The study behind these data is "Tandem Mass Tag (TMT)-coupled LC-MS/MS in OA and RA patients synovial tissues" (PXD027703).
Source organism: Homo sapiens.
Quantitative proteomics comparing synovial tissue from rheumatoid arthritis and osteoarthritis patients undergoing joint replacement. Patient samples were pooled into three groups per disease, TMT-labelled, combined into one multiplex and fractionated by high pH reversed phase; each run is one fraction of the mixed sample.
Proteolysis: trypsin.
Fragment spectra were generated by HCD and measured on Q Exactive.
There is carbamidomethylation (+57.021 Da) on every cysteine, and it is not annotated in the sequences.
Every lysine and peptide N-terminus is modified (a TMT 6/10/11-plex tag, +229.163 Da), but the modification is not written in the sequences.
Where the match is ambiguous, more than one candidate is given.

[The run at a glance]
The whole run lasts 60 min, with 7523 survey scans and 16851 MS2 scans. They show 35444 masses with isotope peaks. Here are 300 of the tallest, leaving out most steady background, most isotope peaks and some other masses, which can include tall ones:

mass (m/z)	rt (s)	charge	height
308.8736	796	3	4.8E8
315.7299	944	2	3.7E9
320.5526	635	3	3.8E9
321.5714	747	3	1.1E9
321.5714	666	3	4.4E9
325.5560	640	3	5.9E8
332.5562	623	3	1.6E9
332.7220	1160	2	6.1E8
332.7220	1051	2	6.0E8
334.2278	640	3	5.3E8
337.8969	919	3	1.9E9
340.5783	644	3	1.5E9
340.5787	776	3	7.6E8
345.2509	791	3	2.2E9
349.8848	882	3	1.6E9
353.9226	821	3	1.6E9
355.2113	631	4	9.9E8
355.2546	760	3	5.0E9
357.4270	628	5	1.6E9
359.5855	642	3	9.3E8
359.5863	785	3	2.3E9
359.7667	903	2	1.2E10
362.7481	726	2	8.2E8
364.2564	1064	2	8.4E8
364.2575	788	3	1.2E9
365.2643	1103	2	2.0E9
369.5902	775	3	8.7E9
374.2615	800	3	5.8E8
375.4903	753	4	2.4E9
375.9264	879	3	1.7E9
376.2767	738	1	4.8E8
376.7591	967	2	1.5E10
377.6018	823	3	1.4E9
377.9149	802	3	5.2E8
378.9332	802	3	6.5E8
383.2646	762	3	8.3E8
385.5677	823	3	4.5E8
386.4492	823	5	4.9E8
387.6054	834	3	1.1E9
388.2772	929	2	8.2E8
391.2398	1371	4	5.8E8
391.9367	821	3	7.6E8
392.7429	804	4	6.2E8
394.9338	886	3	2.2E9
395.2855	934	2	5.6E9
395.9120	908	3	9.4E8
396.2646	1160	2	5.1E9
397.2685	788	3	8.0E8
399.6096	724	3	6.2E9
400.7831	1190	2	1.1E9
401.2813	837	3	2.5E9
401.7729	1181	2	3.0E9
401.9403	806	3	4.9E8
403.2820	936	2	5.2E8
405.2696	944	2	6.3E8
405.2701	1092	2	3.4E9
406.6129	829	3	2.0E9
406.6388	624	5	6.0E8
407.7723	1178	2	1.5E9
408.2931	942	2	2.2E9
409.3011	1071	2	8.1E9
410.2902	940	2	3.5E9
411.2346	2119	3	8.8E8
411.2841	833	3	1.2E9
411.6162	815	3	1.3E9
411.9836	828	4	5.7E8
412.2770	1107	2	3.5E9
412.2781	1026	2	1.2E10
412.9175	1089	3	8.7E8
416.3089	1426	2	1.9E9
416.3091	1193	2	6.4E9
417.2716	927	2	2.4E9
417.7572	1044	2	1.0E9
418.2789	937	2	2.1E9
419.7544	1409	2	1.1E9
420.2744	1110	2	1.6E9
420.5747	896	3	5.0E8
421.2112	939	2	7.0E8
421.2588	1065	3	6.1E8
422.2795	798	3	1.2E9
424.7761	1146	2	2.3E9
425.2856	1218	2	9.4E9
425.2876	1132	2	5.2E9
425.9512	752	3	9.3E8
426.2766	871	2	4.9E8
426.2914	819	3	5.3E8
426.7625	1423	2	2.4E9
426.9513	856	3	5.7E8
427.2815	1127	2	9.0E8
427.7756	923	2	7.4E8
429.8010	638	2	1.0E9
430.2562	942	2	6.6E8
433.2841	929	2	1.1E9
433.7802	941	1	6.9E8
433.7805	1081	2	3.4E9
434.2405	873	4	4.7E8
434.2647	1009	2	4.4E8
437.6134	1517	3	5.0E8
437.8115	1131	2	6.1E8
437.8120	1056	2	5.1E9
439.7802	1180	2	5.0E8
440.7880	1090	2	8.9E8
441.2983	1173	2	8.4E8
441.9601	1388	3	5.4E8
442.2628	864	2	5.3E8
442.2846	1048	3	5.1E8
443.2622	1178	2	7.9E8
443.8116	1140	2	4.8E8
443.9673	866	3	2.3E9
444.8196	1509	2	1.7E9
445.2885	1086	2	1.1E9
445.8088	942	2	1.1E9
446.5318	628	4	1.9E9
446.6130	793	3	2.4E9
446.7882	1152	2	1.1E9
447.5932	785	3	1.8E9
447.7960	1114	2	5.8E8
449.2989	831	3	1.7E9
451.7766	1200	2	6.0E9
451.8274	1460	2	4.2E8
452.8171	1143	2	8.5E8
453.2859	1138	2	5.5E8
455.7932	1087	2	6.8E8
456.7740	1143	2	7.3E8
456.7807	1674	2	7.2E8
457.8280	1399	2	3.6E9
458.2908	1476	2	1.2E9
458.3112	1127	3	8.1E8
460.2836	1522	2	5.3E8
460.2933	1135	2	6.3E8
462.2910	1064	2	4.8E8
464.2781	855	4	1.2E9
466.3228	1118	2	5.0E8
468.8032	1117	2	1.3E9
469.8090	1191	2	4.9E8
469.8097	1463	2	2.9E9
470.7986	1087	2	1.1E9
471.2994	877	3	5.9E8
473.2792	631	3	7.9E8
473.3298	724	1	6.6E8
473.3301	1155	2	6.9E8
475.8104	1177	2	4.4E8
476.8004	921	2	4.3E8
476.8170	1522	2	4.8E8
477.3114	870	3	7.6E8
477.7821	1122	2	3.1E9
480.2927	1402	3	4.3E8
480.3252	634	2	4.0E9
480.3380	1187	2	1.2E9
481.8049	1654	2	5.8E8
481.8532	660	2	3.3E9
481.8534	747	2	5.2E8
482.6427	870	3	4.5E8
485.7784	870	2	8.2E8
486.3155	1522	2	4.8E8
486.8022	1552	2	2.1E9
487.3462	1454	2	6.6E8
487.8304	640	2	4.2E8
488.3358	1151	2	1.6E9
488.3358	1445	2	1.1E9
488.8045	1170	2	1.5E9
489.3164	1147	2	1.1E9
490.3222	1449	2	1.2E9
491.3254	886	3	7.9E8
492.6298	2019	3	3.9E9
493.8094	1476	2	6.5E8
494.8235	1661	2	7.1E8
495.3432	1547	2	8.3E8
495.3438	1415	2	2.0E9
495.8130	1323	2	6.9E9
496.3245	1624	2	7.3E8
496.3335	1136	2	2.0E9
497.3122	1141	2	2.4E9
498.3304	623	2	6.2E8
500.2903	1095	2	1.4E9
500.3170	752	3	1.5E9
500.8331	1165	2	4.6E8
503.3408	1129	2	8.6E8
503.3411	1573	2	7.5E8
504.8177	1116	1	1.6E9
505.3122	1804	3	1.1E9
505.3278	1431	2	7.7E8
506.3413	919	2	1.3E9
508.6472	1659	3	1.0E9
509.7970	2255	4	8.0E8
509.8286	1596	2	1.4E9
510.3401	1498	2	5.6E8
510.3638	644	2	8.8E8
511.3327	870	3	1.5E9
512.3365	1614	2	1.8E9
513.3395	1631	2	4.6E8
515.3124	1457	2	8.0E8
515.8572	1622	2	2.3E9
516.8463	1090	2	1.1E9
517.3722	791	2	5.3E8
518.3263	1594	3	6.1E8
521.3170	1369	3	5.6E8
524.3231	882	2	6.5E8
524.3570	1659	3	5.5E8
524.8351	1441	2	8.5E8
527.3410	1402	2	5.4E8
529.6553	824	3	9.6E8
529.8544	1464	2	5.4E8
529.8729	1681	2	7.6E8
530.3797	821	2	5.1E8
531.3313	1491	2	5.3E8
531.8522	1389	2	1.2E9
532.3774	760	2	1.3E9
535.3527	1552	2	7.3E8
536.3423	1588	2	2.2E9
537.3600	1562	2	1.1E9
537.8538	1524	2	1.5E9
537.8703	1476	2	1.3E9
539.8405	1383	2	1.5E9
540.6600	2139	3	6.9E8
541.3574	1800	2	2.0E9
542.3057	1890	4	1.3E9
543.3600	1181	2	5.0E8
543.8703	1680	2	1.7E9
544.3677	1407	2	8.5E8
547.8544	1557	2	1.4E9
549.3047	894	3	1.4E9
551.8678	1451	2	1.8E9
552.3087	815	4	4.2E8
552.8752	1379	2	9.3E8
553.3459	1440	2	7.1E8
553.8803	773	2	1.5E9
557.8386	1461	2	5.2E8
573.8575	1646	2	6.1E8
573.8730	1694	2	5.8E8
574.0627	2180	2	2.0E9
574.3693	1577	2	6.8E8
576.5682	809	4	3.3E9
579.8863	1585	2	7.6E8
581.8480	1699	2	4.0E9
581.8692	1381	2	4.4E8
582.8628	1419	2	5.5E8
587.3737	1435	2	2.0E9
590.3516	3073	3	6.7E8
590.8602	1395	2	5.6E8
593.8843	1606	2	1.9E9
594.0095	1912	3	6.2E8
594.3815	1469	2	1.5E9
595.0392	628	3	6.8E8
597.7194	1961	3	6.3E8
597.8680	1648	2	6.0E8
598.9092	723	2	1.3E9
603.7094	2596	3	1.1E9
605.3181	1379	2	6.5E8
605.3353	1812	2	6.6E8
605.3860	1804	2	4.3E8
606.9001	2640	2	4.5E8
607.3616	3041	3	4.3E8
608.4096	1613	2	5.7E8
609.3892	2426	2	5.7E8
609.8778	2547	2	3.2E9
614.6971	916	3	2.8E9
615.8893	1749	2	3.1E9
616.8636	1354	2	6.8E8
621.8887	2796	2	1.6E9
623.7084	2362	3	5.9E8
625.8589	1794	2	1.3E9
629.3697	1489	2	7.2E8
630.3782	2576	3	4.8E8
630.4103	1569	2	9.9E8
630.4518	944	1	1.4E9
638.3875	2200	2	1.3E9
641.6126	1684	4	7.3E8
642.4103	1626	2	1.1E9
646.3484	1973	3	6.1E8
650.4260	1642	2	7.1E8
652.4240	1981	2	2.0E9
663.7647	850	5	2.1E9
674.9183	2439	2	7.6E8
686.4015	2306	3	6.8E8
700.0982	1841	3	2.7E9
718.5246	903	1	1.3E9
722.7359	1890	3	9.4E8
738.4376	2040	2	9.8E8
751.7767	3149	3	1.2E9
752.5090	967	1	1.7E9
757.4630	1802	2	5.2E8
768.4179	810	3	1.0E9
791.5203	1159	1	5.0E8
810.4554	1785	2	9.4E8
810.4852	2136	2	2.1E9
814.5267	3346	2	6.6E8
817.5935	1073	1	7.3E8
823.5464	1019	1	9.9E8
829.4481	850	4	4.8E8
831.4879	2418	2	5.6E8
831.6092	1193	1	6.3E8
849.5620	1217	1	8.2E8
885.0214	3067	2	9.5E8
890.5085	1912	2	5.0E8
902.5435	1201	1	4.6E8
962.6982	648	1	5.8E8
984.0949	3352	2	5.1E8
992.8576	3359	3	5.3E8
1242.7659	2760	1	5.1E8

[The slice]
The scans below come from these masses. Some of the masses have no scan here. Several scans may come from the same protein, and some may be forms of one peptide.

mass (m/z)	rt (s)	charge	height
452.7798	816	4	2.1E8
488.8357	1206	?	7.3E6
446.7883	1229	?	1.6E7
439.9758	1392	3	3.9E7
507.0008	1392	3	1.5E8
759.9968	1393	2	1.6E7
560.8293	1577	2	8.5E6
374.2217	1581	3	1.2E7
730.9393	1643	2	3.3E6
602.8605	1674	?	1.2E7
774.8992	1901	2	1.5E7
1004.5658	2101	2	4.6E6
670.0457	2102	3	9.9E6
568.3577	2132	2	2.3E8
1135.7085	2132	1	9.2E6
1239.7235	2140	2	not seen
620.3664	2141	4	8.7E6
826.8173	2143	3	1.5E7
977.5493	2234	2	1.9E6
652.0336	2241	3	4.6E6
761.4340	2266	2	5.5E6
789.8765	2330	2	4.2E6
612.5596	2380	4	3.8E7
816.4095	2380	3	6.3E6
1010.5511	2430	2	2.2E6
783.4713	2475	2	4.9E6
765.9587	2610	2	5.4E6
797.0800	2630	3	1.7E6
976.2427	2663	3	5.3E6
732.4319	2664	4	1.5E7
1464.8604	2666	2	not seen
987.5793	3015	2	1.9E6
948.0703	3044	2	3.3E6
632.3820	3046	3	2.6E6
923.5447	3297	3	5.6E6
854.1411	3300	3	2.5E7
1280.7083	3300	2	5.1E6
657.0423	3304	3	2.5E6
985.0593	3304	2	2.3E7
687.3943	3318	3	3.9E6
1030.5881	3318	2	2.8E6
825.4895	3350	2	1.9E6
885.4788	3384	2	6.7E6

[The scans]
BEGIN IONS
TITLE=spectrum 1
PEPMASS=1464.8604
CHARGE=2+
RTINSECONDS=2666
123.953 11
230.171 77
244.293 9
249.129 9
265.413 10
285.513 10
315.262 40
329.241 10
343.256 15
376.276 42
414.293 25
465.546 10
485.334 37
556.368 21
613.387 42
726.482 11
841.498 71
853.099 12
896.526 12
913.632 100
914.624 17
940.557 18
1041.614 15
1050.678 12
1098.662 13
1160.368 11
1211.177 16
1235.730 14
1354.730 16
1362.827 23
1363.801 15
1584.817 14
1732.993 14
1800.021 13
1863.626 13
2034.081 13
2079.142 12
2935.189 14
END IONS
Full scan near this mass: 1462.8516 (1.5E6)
Best candidate: IAAAGLDVTSPEPLPTNHPLLTLK via the M+2 peak (very likely, 95%)
Source protein: Glyoxylate reductase/hydroxypyruvate reductase (GRHPR, Q9UBQ7)
Peak annotations: 376.276 y1, 913.632 y6, 1050.678 y7, 1362.827 y10, 343.256 b1, 414.293 b2, 485.334 b3, 556.368 b4, 613.387 b5, 726.482 b6, 841.498 b7, 940.557 b8, 1041.614 b9, 1354.730 b12, 1211.177 b22-NH3++, 315.262 a1, 230.171 whole tag

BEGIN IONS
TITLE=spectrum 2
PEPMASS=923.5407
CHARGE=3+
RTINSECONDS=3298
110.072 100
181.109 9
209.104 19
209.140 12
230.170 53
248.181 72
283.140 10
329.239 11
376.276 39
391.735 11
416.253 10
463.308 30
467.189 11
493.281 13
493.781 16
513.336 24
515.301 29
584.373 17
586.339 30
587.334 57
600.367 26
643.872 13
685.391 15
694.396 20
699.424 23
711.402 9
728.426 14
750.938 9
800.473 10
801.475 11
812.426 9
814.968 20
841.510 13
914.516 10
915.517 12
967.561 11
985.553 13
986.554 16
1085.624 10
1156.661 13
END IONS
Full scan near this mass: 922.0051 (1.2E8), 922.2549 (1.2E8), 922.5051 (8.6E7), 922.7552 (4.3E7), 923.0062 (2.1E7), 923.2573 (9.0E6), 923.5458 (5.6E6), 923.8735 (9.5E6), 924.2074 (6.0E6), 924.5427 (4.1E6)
Best candidate: EKDNIDITLQWLIQHSK (near certain, 99%)
Source protein: ADP-ribosylation factor-like protein 8A (ARL8A, Q96BM9) (or a close relative)
Peak annotations: 376.276 y1, 463.308 y2, 600.367 y3, 728.426 y4, 841.510 y5, 416.253 b3++, 587.334 b6++, 643.872 b7++, 694.396 b8++, 750.938 b9++, 814.968 b10++, 711.402 y4-NH3, 685.391 b8-H2O++, 110.072 imm(H), 230.170 whole tag

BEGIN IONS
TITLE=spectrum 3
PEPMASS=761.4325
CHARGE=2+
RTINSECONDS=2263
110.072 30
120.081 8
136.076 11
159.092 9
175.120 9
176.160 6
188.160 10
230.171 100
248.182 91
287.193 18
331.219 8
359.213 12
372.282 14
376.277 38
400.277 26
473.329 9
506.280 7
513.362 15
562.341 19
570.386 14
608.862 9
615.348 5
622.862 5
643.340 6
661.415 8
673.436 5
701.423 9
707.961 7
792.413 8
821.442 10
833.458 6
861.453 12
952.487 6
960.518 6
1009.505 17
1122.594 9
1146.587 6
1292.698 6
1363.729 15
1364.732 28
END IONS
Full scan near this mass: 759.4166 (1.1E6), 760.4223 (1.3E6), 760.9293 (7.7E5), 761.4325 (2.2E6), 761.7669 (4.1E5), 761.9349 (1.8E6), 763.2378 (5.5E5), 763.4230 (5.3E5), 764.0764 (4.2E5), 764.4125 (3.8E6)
Best candidate: GLLGMCVGEK (near certain, 99%)
Source protein: Peptidyl-prolyl cis-trans isomerase FKBP9 (FKBP9, O95302)
Peak annotations: 376.277 y1, 562.341 y3, 661.415 y4, 821.442 y5, 952.487 y6, 1009.505 y7, 1122.594 y8, 287.193 b1, 400.277 b2, 513.362 b3, 570.386 b4, 701.423 b5, 861.453 b6, 960.518 b7, 1146.587 b9, 372.282 a2, 833.458 a6, 230.171 whole tag

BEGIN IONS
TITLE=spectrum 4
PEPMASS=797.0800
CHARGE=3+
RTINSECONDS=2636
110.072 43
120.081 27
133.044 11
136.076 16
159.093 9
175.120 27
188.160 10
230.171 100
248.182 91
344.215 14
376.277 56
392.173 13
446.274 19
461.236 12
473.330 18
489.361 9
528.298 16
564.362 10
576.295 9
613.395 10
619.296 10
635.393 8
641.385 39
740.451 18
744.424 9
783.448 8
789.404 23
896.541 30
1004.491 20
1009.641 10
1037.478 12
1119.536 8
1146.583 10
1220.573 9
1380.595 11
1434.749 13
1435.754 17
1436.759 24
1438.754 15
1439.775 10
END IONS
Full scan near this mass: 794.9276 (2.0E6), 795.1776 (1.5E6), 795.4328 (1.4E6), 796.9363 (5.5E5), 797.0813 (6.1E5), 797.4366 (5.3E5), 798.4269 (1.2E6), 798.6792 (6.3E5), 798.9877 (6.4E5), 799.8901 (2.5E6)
Best candidate: NPSIVGVLCTDSQGLNLGCR (near certain, 99%)
Source protein: Ragulator complex protein LAMTOR5 (LAMTOR5, O43504)
Peak annotations: 175.120 y1, 392.173 y3, 619.296 y5, 789.404 y7, 1004.491 y9, 1119.536 y10, 1220.573 y11, 1380.595 y12, 344.215 b1, 528.298 b3, 641.385 b4, 740.451 b5, 896.541 b7, 1009.641 b8, 133.044 imm(C(cam)), 230.171 whole tag

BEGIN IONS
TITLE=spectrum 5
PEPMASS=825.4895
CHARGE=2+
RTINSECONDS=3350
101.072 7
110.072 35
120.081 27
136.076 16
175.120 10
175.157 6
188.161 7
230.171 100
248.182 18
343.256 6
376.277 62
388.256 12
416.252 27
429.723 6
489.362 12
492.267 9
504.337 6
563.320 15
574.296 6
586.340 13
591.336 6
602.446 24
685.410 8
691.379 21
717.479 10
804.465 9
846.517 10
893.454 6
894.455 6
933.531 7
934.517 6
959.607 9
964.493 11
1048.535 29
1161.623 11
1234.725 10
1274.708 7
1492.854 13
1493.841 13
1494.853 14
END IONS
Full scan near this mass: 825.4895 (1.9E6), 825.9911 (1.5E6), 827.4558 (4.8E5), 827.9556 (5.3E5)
Best candidate: WFQLEDLIK (near certain, 99%)
Source protein: Nesprin-1 (SYNE1, Q8NF91)
Peak annotations: 376.277 y1, 489.362 y2, 602.446 y3, 717.479 y4, 846.517 y5, 959.607 y6, 1234.725 y8, 416.252 b1, 563.320 b2, 691.379 b3, 804.465 b4, 1048.535 b6, 1161.623 b7, 1274.708 b8, 388.256 a1, 101.072 imm(Q), 120.081 imm(F), 230.171 whole tag

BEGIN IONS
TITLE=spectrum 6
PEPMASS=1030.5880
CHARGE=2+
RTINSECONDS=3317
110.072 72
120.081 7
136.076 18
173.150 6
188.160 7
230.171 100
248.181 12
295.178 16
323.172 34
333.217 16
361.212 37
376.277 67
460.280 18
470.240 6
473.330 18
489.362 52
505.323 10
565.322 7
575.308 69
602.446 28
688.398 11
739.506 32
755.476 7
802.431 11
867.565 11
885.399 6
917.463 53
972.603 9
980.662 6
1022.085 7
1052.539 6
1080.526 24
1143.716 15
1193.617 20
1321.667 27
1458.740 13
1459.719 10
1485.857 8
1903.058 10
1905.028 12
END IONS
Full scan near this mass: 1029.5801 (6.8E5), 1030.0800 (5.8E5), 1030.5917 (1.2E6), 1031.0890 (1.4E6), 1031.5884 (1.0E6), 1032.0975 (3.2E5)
Best candidate: MVDLNDYLQHILK (near certain, 99%)
Source protein: Coatomer subunit beta (COPB1, P53618)
Peak annotations: 376.277 y1, 489.362 y2, 602.446 y3, 739.506 y4, 867.565 y5, 1143.716 y7, 1485.857 y10, 361.212 b1, 460.280 b2, 575.308 b3, 688.398 b4, 802.431 b5, 917.463 b6, 1080.526 b7, 1193.617 b8, 1321.667 b9, 1458.740 b10, 333.217 a1, 1052.539 a7, 110.072 imm(H), 136.076 imm(Y), 230.171 whole tag

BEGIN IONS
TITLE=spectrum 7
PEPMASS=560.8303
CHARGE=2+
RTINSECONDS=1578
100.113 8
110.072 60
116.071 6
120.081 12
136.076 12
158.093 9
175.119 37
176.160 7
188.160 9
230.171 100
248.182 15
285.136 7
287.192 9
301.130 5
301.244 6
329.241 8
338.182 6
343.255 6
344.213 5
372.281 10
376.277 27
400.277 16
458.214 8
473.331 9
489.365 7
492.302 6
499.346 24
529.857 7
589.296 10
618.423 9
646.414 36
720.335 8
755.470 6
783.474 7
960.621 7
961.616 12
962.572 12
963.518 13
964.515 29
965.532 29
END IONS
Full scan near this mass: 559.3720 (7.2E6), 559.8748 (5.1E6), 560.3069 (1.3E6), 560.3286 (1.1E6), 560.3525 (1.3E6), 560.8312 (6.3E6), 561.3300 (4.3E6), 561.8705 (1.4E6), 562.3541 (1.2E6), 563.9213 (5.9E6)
Best candidate: GIVFHYR (near certain, 99%)
Source protein: Aggrecan core protein (ACAN, P16112)
Peak annotations: 175.119 y1, 338.182 y2, 287.192 b1, 400.277 b2, 499.346 b3, 646.414 b4, 783.474 b5, 158.093 y1-NH3, 458.214 y3-NH3, 372.281 a2, 618.423 a4, 110.072 imm(H), 120.081 imm(F), 136.076 imm(Y), 230.171 whole tag

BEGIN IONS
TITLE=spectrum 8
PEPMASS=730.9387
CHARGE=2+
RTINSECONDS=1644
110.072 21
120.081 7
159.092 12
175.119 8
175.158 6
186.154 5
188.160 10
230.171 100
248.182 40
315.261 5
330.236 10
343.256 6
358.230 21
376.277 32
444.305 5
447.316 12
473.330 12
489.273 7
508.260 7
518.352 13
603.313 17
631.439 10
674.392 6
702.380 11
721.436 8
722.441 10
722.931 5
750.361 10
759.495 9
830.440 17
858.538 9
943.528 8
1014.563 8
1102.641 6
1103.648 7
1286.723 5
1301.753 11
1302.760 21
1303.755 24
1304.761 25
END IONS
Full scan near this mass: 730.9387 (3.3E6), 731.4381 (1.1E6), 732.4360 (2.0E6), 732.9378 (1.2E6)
Best candidate: QMNVQLAAK (near certain, 99%)
Source protein: Voltage-gated hydrogen channel 1 (HVCN1, Q96D96)
Peak annotations: 376.277 y1, 447.316 y2, 518.352 y3, 631.439 y4, 759.495 y5, 1103.648 y8, 358.230 b1, 489.273 b2, 603.313 b3, 702.380 b4, 830.440 b5, 943.528 b6, 1014.563 b7, 330.236 a1, 674.392 a4, 230.171 whole tag

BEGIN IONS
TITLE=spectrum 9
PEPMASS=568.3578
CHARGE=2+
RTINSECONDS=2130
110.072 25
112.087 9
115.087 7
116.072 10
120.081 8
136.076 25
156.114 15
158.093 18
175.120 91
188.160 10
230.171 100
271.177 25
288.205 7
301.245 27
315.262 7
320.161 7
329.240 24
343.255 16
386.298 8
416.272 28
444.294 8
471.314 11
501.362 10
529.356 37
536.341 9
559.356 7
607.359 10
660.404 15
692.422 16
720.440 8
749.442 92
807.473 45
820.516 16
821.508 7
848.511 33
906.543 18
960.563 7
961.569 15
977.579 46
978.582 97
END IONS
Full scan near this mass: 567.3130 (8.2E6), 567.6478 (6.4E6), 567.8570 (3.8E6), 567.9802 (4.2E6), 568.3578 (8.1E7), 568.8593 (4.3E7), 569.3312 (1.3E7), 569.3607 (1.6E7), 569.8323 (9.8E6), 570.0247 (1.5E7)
Best candidate: VSIYGVIR (near certain, 99%)
Source protein: Tenascin (TNC, P24821)
Peak annotations: 175.120 y1, 288.205 y2, 444.294 y4, 607.359 y5, 720.440 y6, 807.473 y7, 329.240 b1, 416.272 b2, 529.356 b3, 692.422 b4, 749.442 b5, 848.511 b6, 158.093 y1-NH3, 271.177 y2-NH3, 301.245 a1, 501.362 a3, 820.516 a6, 559.356 parent-H2O++, 320.161 int(YGV), 112.087 imm(R-NH3), 136.076 imm(Y), 230.171 whole tag

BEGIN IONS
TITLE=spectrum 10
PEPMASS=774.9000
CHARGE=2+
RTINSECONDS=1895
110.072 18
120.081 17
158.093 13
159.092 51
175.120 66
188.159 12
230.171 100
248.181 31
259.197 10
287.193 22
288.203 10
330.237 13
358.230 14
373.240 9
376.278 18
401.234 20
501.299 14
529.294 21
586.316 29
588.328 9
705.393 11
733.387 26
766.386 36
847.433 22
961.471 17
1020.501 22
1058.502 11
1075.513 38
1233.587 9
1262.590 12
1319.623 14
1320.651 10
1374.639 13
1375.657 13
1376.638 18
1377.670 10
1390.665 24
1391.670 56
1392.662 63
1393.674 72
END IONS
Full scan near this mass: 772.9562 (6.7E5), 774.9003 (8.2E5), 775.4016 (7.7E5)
Best candidate: GNQGFNNNWLR (near certain, 99%)
Source protein: Cartilage acidic protein 1 (CRTAC1, Q9NQ79)
Peak annotations: 175.120 y1, 288.203 y2, 588.328 y4, 1020.501 y8, 287.193 b1, 401.234 b2, 529.294 b3, 586.316 b4, 733.387 b5, 847.433 b6, 961.471 b7, 1075.513 b8, 158.093 y1-NH3, 259.197 a1, 373.240 a2, 501.299 a3, 705.393 a5, 766.386 parent-NH3++, 120.081 imm(F), 159.092 imm(W), 230.171 whole tag

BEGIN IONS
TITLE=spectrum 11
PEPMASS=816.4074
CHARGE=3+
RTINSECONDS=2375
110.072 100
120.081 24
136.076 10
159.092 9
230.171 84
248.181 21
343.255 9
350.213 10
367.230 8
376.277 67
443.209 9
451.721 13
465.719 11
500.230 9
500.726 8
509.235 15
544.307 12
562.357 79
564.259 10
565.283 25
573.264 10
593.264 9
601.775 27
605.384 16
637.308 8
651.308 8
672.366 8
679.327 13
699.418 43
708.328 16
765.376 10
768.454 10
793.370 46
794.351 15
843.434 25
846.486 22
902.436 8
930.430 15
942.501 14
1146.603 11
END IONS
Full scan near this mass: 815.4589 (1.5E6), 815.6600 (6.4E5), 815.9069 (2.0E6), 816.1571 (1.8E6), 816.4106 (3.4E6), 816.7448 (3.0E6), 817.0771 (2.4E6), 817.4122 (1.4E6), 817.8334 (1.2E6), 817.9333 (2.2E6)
Best candidate: YGDNNHSQGVNWFHWK (near certain, 99%)
Source protein: Tenascin (TNC, P24821)
Peak annotations: 376.277 y1, 562.357 y2, 699.418 y3, 350.213 y3++, 846.486 y4, 1146.603 y6, 565.283 b3, 679.327 b4, 793.370 b5, 930.430 b6, 465.719 b6++, 509.235 b7++, 573.264 b8++, 601.775 b9++, 651.308 b10++, 708.328 b11++, 500.230 b7-H2O++, 500.726 b7-NH3++, 564.259 b8-H2O++, 593.264 b9-NH3++, 765.376 a5, 902.436 a6, 110.072 imm(H), 120.081 imm(F), 136.076 imm(Y), 159.092 imm(W), 230.171 whole tag

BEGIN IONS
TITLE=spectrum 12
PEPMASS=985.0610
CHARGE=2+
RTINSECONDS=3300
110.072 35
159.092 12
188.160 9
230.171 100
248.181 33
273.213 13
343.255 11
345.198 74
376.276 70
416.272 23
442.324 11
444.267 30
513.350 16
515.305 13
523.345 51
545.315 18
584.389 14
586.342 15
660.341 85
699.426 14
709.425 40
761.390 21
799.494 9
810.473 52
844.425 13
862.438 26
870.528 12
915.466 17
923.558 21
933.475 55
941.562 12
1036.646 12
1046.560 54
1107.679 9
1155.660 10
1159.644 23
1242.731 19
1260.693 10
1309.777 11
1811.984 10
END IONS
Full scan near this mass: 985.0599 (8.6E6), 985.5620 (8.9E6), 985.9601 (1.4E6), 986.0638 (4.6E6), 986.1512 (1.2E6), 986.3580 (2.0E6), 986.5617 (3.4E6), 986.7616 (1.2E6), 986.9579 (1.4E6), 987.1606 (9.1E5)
Best candidate: DVTDTTALITWFK (near certain, 99%)
Source protein: Tenascin (TNC, P24821)
Peak annotations: 376.276 y1, 523.345 y2, 709.425 y3, 810.473 y4, 923.558 y5, 1036.646 y6, 1107.679 y7, 1309.777 y9, 345.198 b1, 444.267 b2, 545.315 b3, 660.341 b4, 761.390 b5, 862.438 b6, 933.475 b7, 1046.560 b8, 1159.644 b9, 1260.693 b10, 844.425 b6-H2O, 915.466 b7-H2O, 416.272 a2, 159.092 imm(W), 230.171 whole tag

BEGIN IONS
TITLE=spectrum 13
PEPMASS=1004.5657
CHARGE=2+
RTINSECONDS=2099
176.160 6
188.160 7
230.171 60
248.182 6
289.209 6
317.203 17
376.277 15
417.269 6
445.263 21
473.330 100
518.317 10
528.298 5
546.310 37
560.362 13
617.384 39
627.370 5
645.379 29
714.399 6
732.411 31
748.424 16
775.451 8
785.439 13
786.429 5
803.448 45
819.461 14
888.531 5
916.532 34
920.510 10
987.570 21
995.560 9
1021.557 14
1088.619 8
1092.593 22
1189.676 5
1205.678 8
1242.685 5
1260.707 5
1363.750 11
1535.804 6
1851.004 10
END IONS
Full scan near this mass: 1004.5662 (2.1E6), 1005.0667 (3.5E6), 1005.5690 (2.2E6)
Best candidate: SQTVSAIATTAMGSPK (near certain, 99%)
Source protein: Tenascin (TNC, P24821)
Peak annotations: 376.277 y1, 473.330 y2, 560.362 y3, 617.384 y4, 748.424 y5, 819.461 y6, 920.510 y7, 1021.557 y8, 1092.593 y9, 1205.678 y10, 1363.750 y12, 317.203 b1, 445.263 b2, 546.310 b3, 645.379 b4, 732.411 b5, 803.448 b6, 916.532 b7, 987.570 b8, 1088.619 b9, 1189.676 b10, 1260.707 b11, 1535.804 b14, 528.298 b3-H2O, 627.370 b4-H2O, 714.399 b5-H2O, 785.439 b6-H2O, 786.429 b6-NH3, 1242.685 b11-H2O, 289.209 a1, 417.269 a2, 518.317 a3, 775.451 a6, 995.560 parent-H2O++, 230.171 whole tag

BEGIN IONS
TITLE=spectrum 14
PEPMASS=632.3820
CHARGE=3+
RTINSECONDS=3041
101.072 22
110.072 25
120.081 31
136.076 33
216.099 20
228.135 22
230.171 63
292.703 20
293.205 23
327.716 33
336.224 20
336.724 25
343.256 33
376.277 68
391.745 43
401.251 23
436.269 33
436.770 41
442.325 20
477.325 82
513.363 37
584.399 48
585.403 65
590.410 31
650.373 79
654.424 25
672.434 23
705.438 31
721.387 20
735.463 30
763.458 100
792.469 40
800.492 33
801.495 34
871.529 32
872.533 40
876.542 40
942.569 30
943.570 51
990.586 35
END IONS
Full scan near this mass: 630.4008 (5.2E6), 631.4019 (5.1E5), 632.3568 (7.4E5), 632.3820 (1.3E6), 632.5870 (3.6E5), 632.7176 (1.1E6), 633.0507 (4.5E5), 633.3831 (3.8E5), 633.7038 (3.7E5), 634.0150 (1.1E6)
Best candidate: IYSGILNLSDITK (near certain, 99%)
Source protein: Plasma kallikrein (KLKB1, P03952)
Peak annotations: 376.277 y1, 477.325 y2, 590.410 y3, 705.438 y4, 792.469 y5, 343.256 b1, 650.373 b4, 763.458 b5, 876.542 b6, 990.586 b7, 735.463 a5, 136.076 imm(Y), 230.171 whole tag

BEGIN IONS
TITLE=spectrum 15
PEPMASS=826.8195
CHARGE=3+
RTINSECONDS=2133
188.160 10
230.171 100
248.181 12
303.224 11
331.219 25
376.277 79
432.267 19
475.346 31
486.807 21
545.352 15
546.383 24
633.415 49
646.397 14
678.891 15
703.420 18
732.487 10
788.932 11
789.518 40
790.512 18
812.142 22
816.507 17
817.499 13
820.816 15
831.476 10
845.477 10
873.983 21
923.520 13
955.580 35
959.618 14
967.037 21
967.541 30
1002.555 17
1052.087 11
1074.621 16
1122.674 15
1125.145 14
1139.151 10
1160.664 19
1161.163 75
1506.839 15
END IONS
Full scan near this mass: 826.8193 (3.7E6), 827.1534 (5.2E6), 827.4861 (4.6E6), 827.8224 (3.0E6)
Best candidate: TTLTGLRPGTEYGIGVSAVK (near certain, 99%)
Source protein: Tenascin (TNC, P24821)
Peak annotations: 376.277 y1, 475.346 y2, 546.383 y3, 633.415 y4, 732.487 y5, 959.618 y8, 1122.674 y9, 1506.839 y13, 1074.621 y19++, 331.219 b1, 432.267 b2, 545.352 b3, 646.397 b4, 703.420 b5, 816.507 b6, 486.807 b7++, 678.891 b11++, 788.932 b13++, 845.477 b14++, 873.983 b15++, 923.520 b16++, 967.037 b17++, 1002.555 b18++, 1052.087 b19++, 955.580 b7-NH3, 303.224 a1, 820.816 parent-H2O+++, 230.171 whole tag, 967.541 b17++ 13C

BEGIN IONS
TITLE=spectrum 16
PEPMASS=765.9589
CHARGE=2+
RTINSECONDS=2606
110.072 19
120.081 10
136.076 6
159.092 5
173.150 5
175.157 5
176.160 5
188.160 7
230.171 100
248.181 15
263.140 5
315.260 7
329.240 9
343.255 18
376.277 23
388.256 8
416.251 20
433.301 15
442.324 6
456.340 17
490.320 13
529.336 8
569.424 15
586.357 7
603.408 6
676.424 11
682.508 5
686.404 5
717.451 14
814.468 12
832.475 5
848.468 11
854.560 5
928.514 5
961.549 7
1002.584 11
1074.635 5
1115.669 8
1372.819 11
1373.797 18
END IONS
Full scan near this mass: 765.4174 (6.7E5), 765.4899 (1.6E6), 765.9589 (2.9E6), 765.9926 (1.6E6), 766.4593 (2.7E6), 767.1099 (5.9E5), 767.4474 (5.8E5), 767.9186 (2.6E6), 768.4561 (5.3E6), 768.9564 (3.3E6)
Best candidate: WLGLDNLNK (near certain, 99%)
Source protein: Tenascin (TNC, P24821)
Peak annotations: 376.277 y1, 490.320 y2, 603.408 y3, 717.451 y4, 832.475 y5, 1002.584 y7, 1115.669 y8, 416.251 b1, 529.336 b2, 586.357 b3, 814.468 b5, 928.514 b6, 388.256 a1, 159.092 imm(W), 230.171 whole tag

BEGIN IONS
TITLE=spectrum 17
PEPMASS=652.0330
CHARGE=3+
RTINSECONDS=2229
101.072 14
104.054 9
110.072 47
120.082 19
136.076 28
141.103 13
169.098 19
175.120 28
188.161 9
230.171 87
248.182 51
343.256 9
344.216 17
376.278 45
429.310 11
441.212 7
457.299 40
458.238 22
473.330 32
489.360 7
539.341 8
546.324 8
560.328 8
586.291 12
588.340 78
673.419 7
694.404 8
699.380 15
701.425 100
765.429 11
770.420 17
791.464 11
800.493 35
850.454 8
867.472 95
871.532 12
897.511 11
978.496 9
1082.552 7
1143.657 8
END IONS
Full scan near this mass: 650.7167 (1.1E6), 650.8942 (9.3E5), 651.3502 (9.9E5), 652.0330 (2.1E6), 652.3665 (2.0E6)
Best candidate: LMGRLASQCM[+15.9949]ALK via the M+1 peak (near certain, 98%)
Source protein: Zinc finger ZZ-type and EF-hand domain-containing protein 1 (ZZEF1, O43149)
Peak annotations: 376.278 y1, 489.360 y2, 867.472 y5, 1082.552 y7, 343.256 b1, 344.216 b4++, 800.493 b5, 871.532 b6, 978.496 y6-NH3, 101.072 imm(Q), 104.054 imm(M), 230.171 whole tag

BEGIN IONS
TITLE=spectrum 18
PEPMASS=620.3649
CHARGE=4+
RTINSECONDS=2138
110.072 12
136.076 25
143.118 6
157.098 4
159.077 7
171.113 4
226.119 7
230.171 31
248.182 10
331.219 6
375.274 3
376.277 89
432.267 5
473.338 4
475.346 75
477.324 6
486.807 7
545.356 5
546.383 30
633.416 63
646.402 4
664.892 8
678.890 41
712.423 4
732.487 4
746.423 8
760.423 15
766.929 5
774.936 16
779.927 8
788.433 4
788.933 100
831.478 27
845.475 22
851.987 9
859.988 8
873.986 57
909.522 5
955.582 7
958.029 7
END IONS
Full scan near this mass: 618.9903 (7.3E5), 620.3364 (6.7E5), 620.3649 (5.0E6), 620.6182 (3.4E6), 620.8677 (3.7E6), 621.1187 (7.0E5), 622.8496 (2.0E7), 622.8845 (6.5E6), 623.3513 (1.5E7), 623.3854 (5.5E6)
Same neutral mass as scan 15, in a different charge state and at about the same time. The peaks in common include that scan's b13++, b14++, b15++, y1, y2, y3, y4 and y5.
Best candidate: TTLTGLRPGTEYGIGVSAVK (near certain, 99%)
Source protein: Tenascin (TNC, P24821)
Peak annotations: 376.277 y1, 475.346 y2, 546.383 y3, 633.416 y4, 732.487 y5, 331.219 b1, 432.267 b2, 545.356 b3, 646.402 b4, 486.807 b7++, 678.890 b11++, 760.423 b12++, 788.933 b13++, 845.475 b14++, 873.986 b15++, 955.582 b7-NH3, 779.927 b13-H2O++, 958.029 b17-H2O++, 143.118 int(GL-CO), 157.098 int(GV), 159.077 int(TG), 171.113 int(GL), 136.076 imm(Y), 230.171 whole tag

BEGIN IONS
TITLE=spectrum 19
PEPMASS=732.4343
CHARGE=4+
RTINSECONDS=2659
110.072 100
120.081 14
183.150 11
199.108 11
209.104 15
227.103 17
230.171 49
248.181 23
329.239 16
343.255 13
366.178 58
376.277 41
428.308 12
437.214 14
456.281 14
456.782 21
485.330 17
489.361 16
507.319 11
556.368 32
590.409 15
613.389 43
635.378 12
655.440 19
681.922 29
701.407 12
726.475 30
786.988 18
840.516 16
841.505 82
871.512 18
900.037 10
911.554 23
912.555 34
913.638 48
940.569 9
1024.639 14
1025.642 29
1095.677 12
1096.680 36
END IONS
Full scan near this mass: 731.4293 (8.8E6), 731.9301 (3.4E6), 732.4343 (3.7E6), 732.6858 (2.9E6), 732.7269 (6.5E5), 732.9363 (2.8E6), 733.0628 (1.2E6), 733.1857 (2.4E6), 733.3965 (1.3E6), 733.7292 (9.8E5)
Best candidate: IAAAGLDVTSPEPLPTNHPLLTLK (near certain, 99%)
Source protein: Glyoxylate reductase/hydroxypyruvate reductase (GRHPR, Q9UBQ7)
Peak annotations: 376.277 y1, 489.361 y2, 590.409 y3, 913.638 y6, 681.922 y10++, 786.988 y12++, 900.037 y14++, 343.255 b1, 485.330 b3, 556.368 b4, 613.389 b5, 726.475 b6, 841.505 b7, 940.569 b8, 199.108 int(PT), 227.103 int(PE), 110.072 imm(H), 230.171 whole tag

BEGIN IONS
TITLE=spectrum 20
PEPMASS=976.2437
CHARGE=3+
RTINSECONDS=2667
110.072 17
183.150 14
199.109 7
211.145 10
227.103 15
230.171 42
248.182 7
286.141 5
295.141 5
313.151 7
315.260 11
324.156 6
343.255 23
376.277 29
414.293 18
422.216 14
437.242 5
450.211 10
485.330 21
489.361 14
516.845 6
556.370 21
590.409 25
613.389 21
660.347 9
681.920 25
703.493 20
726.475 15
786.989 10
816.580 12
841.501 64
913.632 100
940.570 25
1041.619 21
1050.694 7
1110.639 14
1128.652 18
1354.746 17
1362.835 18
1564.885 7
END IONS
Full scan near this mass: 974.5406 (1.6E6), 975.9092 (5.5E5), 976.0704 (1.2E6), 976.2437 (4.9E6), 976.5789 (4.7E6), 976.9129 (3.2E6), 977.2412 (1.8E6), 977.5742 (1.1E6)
Same neutral mass as scan 19, at another charge and at about the same time. Shared peaks include that scan's b7, b8, y1, y2, y3, y6, y10++ and y12++.
Best candidate: IAAAGLDVTSPEPLPTNHPLLTLK (near certain, 99%)
Source protein: Glyoxylate reductase/hydroxypyruvate reductase (GRHPR, Q9UBQ7)
Peak annotations: 376.277 y1, 489.361 y2, 590.409 y3, 703.493 y4, 816.580 y5, 913.632 y6, 1050.694 y7, 1362.835 y10, 681.920 y10++, 786.989 y12++, 343.255 b1, 414.293 b2, 485.330 b3, 556.370 b4, 613.389 b5, 726.475 b6, 841.501 b7, 940.570 b8, 1041.619 b9, 1128.652 b10, 1354.746 b12, 1564.885 b14, 516.845 y7-H2O++, 1110.639 b10-H2O, 315.260 a1, 183.150 int(PL-CO), 199.109 int(PT), 211.145 int(PL), 227.103 int(PE), 286.141 int(GLD), 295.141 int(PTN-H2O), 313.151 int(PTN), 324.156 int(PEP), 437.242 int(PEPL), 450.211 int(PTNH), 660.347 int(PLPTNH), 110.072 imm(H), 230.171 whole tag

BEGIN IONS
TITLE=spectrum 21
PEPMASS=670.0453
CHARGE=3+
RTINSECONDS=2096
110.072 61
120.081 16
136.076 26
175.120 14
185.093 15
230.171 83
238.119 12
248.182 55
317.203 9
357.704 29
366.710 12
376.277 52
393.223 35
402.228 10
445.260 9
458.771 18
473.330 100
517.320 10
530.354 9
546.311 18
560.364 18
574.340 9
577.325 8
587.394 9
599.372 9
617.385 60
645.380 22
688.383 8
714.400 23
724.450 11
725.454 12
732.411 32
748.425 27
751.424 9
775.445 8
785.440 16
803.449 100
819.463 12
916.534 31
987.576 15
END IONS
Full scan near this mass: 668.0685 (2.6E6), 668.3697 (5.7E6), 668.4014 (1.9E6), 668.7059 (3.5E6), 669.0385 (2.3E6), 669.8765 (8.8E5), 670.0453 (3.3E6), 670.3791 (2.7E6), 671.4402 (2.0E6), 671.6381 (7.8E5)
The same neutral mass as scan 13, in a different charge state and at about the same time. Shared peaks include scan 13's b7, b8, y1, y2, y3, y4, y5 and y6.
Best candidate: SQTVSAIATTAMGSPK (near certain, 99%)
Source protein: Tenascin (TNC, P24821)
Peak annotations: 376.277 y1, 473.330 y2, 560.364 y3, 617.385 y4, 748.425 y5, 819.463 y6, 317.203 b1, 445.260 b2, 546.311 b3, 645.380 b4, 732.411 b5, 803.449 b6, 916.534 b7, 987.576 b8, 599.372 y4-H2O, 714.400 b5-H2O, 785.440 b6-H2O, 185.093 int(SP), 230.171 whole tag

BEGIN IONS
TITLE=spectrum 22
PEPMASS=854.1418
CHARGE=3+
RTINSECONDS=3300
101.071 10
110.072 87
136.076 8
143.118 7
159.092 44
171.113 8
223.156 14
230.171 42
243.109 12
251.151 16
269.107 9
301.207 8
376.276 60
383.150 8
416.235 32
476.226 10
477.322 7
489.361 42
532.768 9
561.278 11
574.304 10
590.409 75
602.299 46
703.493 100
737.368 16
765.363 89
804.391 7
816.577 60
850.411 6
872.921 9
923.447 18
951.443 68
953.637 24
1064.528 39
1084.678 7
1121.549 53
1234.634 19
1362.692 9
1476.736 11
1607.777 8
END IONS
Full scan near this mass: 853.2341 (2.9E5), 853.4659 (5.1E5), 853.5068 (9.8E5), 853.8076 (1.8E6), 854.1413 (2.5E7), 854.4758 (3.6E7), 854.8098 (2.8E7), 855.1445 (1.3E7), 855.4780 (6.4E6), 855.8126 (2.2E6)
Best candidate: ADGEYWLGLQNMHLLTLK (near certain, 99%)
Source protein: Microfibril-associated glycoprotein 4 (MFAP4, P55083)
Peak annotations: 376.276 y1, 489.361 y2, 590.409 y3, 703.493 y4, 816.577 y5, 953.637 y6, 477.322 y6++, 1084.678 y7, 301.207 b1, 416.235 b2, 602.299 b4, 765.363 b5, 951.443 b6, 1064.528 b7, 1121.549 b8, 1234.634 b9, 1362.692 b10, 1476.736 b11, 1607.777 b12, 872.921 b13++, 574.304 a4, 737.368 a5, 923.447 a6, 143.118 int(LG-CO), 171.113 int(LG), 223.156 int(HL-CO), 243.109 int(QN), 251.151 int(HL), 269.107 int(MH), 383.150 int(NMH), 101.071 imm(Q), 110.072 imm(H), 136.076 imm(Y), 159.092 imm(W), 230.171 whole tag

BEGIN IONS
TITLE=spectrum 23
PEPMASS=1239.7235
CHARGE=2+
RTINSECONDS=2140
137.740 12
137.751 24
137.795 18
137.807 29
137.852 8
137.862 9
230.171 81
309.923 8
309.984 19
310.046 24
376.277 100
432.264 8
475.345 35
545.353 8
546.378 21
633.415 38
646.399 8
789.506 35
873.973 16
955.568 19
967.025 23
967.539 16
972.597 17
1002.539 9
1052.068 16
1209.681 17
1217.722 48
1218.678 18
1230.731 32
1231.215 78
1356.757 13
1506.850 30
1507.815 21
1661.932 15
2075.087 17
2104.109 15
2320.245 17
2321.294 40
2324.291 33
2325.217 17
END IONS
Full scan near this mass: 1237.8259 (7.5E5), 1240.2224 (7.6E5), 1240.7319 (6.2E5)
Same neutral mass as scan 18, at another charge and at about the same time. Shared peaks include scan 18's b2, b3, b4, b15++, y1, y2, y3 and y4.
Best candidate: TTLTGLRPGTEYGIGVSAVK (near certain, 99%)
Source protein: Tenascin (TNC, P24821)
Peak annotations: 376.277 y1, 475.345 y2, 546.378 y3, 633.415 y4, 789.506 y6, 1506.850 y13, 967.539 y17++, 432.264 b2, 545.353 b3, 646.399 b4, 972.597 b7, 1356.757 b11, 873.973 b15++, 967.025 b17++, 1002.539 b18++, 1052.068 b19++, 955.568 b7-NH3, 1230.731 parent-H2O++, 1231.215 parent-NH3++, 230.171 whole tag

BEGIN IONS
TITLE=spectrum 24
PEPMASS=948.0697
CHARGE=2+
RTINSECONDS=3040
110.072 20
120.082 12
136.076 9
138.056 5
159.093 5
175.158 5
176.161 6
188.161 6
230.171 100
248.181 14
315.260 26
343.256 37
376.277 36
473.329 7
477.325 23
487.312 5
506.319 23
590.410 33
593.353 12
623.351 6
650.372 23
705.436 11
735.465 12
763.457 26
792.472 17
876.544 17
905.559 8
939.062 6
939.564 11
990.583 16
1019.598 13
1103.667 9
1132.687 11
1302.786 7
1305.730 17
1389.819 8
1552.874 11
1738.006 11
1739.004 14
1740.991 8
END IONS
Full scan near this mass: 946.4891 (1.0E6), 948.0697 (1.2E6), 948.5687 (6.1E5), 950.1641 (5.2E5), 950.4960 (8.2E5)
The same neutral mass as scan 14, at another charge and at about the same time. Recurring here: that scan's b5, b6, b7, y1, y2, y3, y4 and y5.
Best candidate: IYSGILNLSDITK (near certain, 99%)
Source protein: Plasma kallikrein (KLKB1, P03952)
Peak annotations: 376.277 y1, 477.325 y2, 590.410 y3, 705.436 y4, 792.472 y5, 905.559 y6, 1019.598 y7, 1132.687 y8, 1302.786 y10, 1389.819 y11, 1552.874 y12, 343.256 b1, 506.319 b2, 593.353 b3, 650.372 b4, 763.457 b5, 876.544 b6, 990.583 b7, 1103.667 b8, 1305.730 b10, 315.260 a1, 735.465 a5, 939.062 parent-H2O++, 939.564 parent-NH3++, 136.076 imm(Y), 230.171 whole tag

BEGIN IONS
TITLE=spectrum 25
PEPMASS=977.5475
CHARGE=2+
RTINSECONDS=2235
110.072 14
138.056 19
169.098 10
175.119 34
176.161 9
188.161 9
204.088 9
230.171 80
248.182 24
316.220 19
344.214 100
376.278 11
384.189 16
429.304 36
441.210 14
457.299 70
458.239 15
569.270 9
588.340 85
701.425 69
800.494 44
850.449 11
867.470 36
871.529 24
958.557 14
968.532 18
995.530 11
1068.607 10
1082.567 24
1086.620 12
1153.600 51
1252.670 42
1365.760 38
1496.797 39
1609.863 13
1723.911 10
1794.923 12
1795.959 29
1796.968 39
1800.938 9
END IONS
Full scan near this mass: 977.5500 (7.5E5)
Best candidate: LMGRLASQCM[+15.9949]ALK via the M+1 peak (toss-up, 45%)
Source protein: Zinc finger ZZ-type and EF-hand domain-containing protein 1 (ZZEF1, O43149), if the peptide is right
Peak annotations: 376.278 y1, 867.470 y5, 995.530 y6, 1082.567 y7, 1153.600 y8, 800.494 b5, 871.529 b6, 958.557 b7, 1086.620 b8, 850.449 y5-NH3, 1068.607 b8-H2O, 968.532 parent-NH3++, 230.171 whole tag

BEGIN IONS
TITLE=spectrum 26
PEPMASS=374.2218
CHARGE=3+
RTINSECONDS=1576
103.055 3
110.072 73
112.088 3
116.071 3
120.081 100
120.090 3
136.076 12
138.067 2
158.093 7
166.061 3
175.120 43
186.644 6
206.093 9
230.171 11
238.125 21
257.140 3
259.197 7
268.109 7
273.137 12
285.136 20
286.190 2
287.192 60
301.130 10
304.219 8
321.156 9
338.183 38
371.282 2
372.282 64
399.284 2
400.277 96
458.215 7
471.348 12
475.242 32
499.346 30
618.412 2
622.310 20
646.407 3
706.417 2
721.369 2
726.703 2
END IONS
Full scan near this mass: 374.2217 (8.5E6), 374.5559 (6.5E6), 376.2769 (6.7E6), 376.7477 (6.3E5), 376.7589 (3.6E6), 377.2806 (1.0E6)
The same neutral mass as scan 7, at another charge and at about the same time. Shared peaks include that scan's b1, b2, b3, y1 and y2.
Best candidate: GIVFHYR (near certain, 99%)
Source protein: Aggrecan core protein (ACAN, P16112)
Peak annotations: 175.120 y1, 338.183 y2, 475.242 y3, 238.125 y3++, 622.310 y4, 287.192 b1, 400.277 b2, 499.346 b3, 158.093 y1-NH3, 321.156 y2-NH3, 458.215 y3-NH3, 259.197 a1, 372.282 a2, 471.348 a3, 257.140 int(FH-CO), 273.137 int(HY-CO), 285.136 int(FH), 301.130 int(HY), 110.072 imm(H), 112.088 imm(R-NH3), 120.081 imm(F), 136.076 imm(Y), 230.171 whole tag

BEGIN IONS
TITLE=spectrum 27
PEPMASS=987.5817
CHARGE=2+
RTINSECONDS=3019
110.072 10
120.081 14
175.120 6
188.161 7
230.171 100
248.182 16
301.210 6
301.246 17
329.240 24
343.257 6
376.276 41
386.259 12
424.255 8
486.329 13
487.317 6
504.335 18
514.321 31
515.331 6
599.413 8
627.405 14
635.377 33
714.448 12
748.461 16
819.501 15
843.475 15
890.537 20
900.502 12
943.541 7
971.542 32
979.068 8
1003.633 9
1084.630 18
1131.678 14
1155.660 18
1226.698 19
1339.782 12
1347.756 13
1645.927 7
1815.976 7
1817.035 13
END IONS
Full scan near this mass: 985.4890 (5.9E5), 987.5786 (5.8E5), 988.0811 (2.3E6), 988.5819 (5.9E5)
Best candidate: VGQLSEGAIAAIMQK (near certain, 99%)
Source protein: Replication protein A 70 kDa DNA-binding subunit (RPA1, P27694)
Peak annotations: 376.276 y1, 504.335 y2, 635.377 y3, 748.461 y4, 819.501 y5, 890.537 y6, 1131.678 y9, 1347.756 y11, 1645.927 y14, 329.240 b1, 386.259 b2, 514.321 b3, 627.405 b4, 843.475 b6, 900.502 b7, 971.542 b8, 1084.630 b9, 1155.660 b10, 1226.698 b11, 1339.782 b12, 301.246 a1, 486.329 a3, 599.413 a4, 943.541 a8, 979.068 parent-NH3++, 230.171 whole tag

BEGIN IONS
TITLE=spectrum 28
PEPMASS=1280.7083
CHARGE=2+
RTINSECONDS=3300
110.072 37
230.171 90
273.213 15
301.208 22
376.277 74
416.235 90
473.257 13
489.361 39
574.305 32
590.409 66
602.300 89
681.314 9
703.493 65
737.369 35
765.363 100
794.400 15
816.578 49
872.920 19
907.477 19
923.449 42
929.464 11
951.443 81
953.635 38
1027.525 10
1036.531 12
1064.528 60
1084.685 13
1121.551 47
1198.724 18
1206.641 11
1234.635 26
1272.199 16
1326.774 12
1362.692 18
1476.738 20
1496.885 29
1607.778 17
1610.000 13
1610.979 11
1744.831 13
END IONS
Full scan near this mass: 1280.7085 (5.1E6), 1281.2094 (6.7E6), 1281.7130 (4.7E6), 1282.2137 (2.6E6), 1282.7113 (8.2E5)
Same neutral mass as scan 22, at another charge and at about the same time. Shared peaks include scan 22's b13++, y1, y2, y3, y4, y5, y6 and y7.
Best candidate: ADGEYWLGLQNMHLLTLK (near certain, 99%)
Source protein: Microfibril-associated glycoprotein 4 (MFAP4, P55083)
Peak annotations: 376.277 y1, 489.361 y2, 590.409 y3, 703.493 y4, 816.578 y5, 953.635 y6, 1084.685 y7, 1198.724 y8, 1326.774 y9, 1496.885 y11, 301.208 b1, 416.235 b2, 473.257 b3, 602.300 b4, 765.363 b5, 951.443 b6, 1064.528 b7, 1121.551 b8, 1234.635 b9, 1362.692 b10, 1476.738 b11, 1607.778 b12, 1744.831 b13, 872.920 b13++, 929.464 b14++, 1036.531 b16++, 1027.525 b16-H2O++, 273.213 a1, 574.305 a4, 737.369 a5, 923.449 a6, 1206.641 a9, 1272.199 parent-NH3++, 110.072 imm(H), 230.171 whole tag

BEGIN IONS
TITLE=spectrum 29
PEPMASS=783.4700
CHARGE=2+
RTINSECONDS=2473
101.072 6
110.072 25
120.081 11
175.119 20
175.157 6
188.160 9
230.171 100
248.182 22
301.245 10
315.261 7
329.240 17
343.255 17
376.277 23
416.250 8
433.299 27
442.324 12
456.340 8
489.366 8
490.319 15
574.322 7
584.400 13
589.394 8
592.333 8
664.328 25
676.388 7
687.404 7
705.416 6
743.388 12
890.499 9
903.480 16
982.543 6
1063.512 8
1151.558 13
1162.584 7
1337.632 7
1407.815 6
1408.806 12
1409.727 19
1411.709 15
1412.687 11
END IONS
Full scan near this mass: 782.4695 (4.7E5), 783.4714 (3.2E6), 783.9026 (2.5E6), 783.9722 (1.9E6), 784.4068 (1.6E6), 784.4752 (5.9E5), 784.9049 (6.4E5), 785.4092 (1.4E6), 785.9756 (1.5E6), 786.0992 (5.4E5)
Best candidate: VLFTSLADNK (near certain, 99%)
Source protein: Nesprin-1 (SYNE1, Q8NF91)
Peak annotations: 376.277 y1, 490.319 y2, 676.388 y4, 329.240 b1, 442.324 b2, 589.394 b3, 301.245 a1, 120.081 imm(F), 230.171 whole tag

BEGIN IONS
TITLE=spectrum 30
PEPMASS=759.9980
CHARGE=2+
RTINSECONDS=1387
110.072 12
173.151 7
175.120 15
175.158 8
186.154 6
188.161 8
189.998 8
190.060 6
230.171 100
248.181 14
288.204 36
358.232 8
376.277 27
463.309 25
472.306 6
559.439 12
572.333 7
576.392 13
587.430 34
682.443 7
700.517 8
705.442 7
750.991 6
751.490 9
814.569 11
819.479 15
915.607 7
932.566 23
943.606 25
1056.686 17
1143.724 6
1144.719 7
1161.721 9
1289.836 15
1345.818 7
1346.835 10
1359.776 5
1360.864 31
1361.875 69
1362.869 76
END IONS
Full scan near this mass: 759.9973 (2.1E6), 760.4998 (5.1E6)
Best candidate: KLNEISK (very likely, 95%)
Source protein: Galectin-3 (LGALS3, P17931) (or a close relative)
Peak annotations: 376.277 y1, 463.309 y2, 576.392 y3, 705.442 y4, 819.479 y5, 932.566 y6, 587.430 b1, 700.517 b2, 814.569 b3, 943.606 b4, 472.306 b4++, 1056.686 b5, 1143.724 b6, 559.439 a1, 915.607 a4, 750.991 parent-H2O++, 751.490 parent-NH3++, 230.171 whole tag, 1144.719 b6 13C

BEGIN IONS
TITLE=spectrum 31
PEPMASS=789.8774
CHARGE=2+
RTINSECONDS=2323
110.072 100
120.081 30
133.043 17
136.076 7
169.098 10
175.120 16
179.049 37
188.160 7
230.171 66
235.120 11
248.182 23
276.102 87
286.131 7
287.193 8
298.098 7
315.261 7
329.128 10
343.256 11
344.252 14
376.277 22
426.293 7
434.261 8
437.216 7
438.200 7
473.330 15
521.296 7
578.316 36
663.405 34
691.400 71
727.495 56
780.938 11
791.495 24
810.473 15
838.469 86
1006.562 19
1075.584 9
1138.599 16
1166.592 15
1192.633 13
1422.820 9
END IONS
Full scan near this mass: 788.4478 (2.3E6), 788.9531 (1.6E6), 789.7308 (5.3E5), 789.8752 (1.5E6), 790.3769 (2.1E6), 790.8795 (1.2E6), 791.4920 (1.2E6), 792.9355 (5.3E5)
Best candidate: GFSGIFPACHPC (near certain, 99%)
Source protein: Laminin subunit beta-2 (LAMB2, P55268)
Peak annotations: 179.049 y1, 276.102 y2, 287.193 b1, 434.261 b2, 521.296 b3, 578.316 b4, 691.400 b5, 838.469 b6, 1006.562 b8, 1166.592 b9, 663.405 a5, 810.473 a6, 1138.599 a9, 169.098 int(PA), 235.120 int(HP), 298.098 int(CH), 329.128 int(PAC), 110.072 imm(H), 120.081 imm(F), 133.043 imm(C(cam)), 230.171 whole tag

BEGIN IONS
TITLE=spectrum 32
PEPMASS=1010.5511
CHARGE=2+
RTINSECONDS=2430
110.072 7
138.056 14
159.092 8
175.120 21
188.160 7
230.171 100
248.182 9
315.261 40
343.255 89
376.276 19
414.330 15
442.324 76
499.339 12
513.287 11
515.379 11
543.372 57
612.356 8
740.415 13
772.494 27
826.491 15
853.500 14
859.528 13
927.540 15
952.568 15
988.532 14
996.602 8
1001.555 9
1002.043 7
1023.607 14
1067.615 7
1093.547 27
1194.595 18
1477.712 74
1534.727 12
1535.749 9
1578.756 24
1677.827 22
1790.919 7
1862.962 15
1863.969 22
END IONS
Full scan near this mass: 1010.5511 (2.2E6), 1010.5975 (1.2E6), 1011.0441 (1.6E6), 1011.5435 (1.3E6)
Best candidate: LVTPGETPSWTGSGFVR (very likely, 90%)
Source protein: Laminin subunit beta-2 (LAMB2, P55268)
Peak annotations: 175.120 y1, 1093.547 y10, 1194.595 y11, 1477.712 y14, 1578.756 y15, 1677.827 y16, 343.255 b1, 442.324 b2, 543.372 b3, 826.491 b6, 927.540 b7, 315.261 a1, 414.330 a2, 515.379 a3, 159.092 imm(W), 230.171 whole tag

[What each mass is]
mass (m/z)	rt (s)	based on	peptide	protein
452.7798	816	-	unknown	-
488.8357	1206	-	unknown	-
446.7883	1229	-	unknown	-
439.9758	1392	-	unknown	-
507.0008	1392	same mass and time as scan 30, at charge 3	KLNEISK	LGALS3 (or a close relative)
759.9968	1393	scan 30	KLNEISK	LGALS3 (or a close relative)
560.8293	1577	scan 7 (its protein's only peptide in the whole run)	GIVFHYR	ACAN (rests on one peptide)
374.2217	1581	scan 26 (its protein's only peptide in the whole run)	GIVFHYR	ACAN (rests on one peptide)
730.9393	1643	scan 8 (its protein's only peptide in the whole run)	QMNVQLAAK	HVCN1 (rests on one peptide)
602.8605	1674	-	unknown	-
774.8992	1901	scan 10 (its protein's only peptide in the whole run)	GNQGFNNNWLR	CRTAC1 (rests on one peptide)
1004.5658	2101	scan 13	SQTVSAIATTAMGSPK	TNC
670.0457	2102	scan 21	SQTVSAIATTAMGSPK	TNC
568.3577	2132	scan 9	VSIYGVIR	TNC
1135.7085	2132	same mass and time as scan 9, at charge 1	VSIYGVIR	TNC
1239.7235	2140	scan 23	TTLTGLRPGTEYGIGVSAVK	TNC
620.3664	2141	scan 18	TTLTGLRPGTEYGIGVSAVK	TNC
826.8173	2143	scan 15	TTLTGLRPGTEYGIGVSAVK	TNC
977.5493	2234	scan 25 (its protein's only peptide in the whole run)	LMGRLASQCM[+15.9949]ALK via the M+1 peak (only a guess)	ZZEF1, if the peptide is right (rests on one peptide)
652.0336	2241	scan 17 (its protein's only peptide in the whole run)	LMGRLASQCM[+15.9949]ALK via the M+1 peak	ZZEF1 (rests on one peptide)
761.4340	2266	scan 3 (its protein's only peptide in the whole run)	GLLGMCVGEK	FKBP9 (rests on one peptide)
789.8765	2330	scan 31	GFSGIFPACHPC	LAMB2
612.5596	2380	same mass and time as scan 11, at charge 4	YGDNNHSQGVNWFHWK	TNC
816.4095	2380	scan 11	YGDNNHSQGVNWFHWK	TNC
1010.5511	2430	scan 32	LVTPGETPSWTGSGFVR	LAMB2
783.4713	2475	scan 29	VLFTSLADNK	SYNE1
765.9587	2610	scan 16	WLGLDNLNK	TNC
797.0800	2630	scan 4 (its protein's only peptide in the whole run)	NPSIVGVLCTDSQGLNLGCR	LAMTOR5 (rests on one peptide)
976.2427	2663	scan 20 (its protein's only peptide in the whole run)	IAAAGLDVTSPEPLPTNHPLLTLK	GRHPR (rests on one peptide)
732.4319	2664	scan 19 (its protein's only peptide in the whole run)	IAAAGLDVTSPEPLPTNHPLLTLK	GRHPR (rests on one peptide)
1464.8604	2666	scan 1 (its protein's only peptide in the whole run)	IAAAGLDVTSPEPLPTNHPLLTLK via the M+2 peak	GRHPR (rests on one peptide)
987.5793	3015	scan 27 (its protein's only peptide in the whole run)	VGQLSEGAIAAIMQK	RPA1 (rests on one peptide)
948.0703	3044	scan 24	IYSGILNLSDITK	KLKB1
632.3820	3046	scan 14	IYSGILNLSDITK	KLKB1
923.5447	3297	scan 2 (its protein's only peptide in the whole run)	EKDNIDITLQWLIQHSK	ARL8A (or a close relative) (rests on one peptide)
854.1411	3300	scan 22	ADGEYWLGLQNMHLLTLK	MFAP4
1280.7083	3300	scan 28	ADGEYWLGLQNMHLLTLK	MFAP4
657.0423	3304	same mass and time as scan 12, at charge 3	DVTDTTALITWFK	TNC
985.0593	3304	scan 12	DVTDTTALITWFK	TNC
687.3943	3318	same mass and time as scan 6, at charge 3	MVDLNDYLQHILK	COPB1
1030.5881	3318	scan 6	MVDLNDYLQHILK	COPB1
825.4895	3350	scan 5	WFQLEDLIK	SYNE1
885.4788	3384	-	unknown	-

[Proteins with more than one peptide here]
- Scans 5 and 29: 2 peptides of Nesprin-1 (SYNE1, Q8NF91). These scans cover residues 4325-4333 and 6495-6504 of its 8797 residues.
- Scans 9, 11, 12, 13, 15, 16, 18, 21 and 23: 6 peptides of Tenascin (TNC, P24821). These scans cover residues 813-825, 950-969, 1415-1422, 1699-1714, 2055-2063 and 2158-2173 of its 2201 residues.
- Scans 31 and 32: 2 peptides of Laminin subunit beta-2 (LAMB2, P55268). These scans cover residues 585-601 and 1179-1190 of its 1798 residues.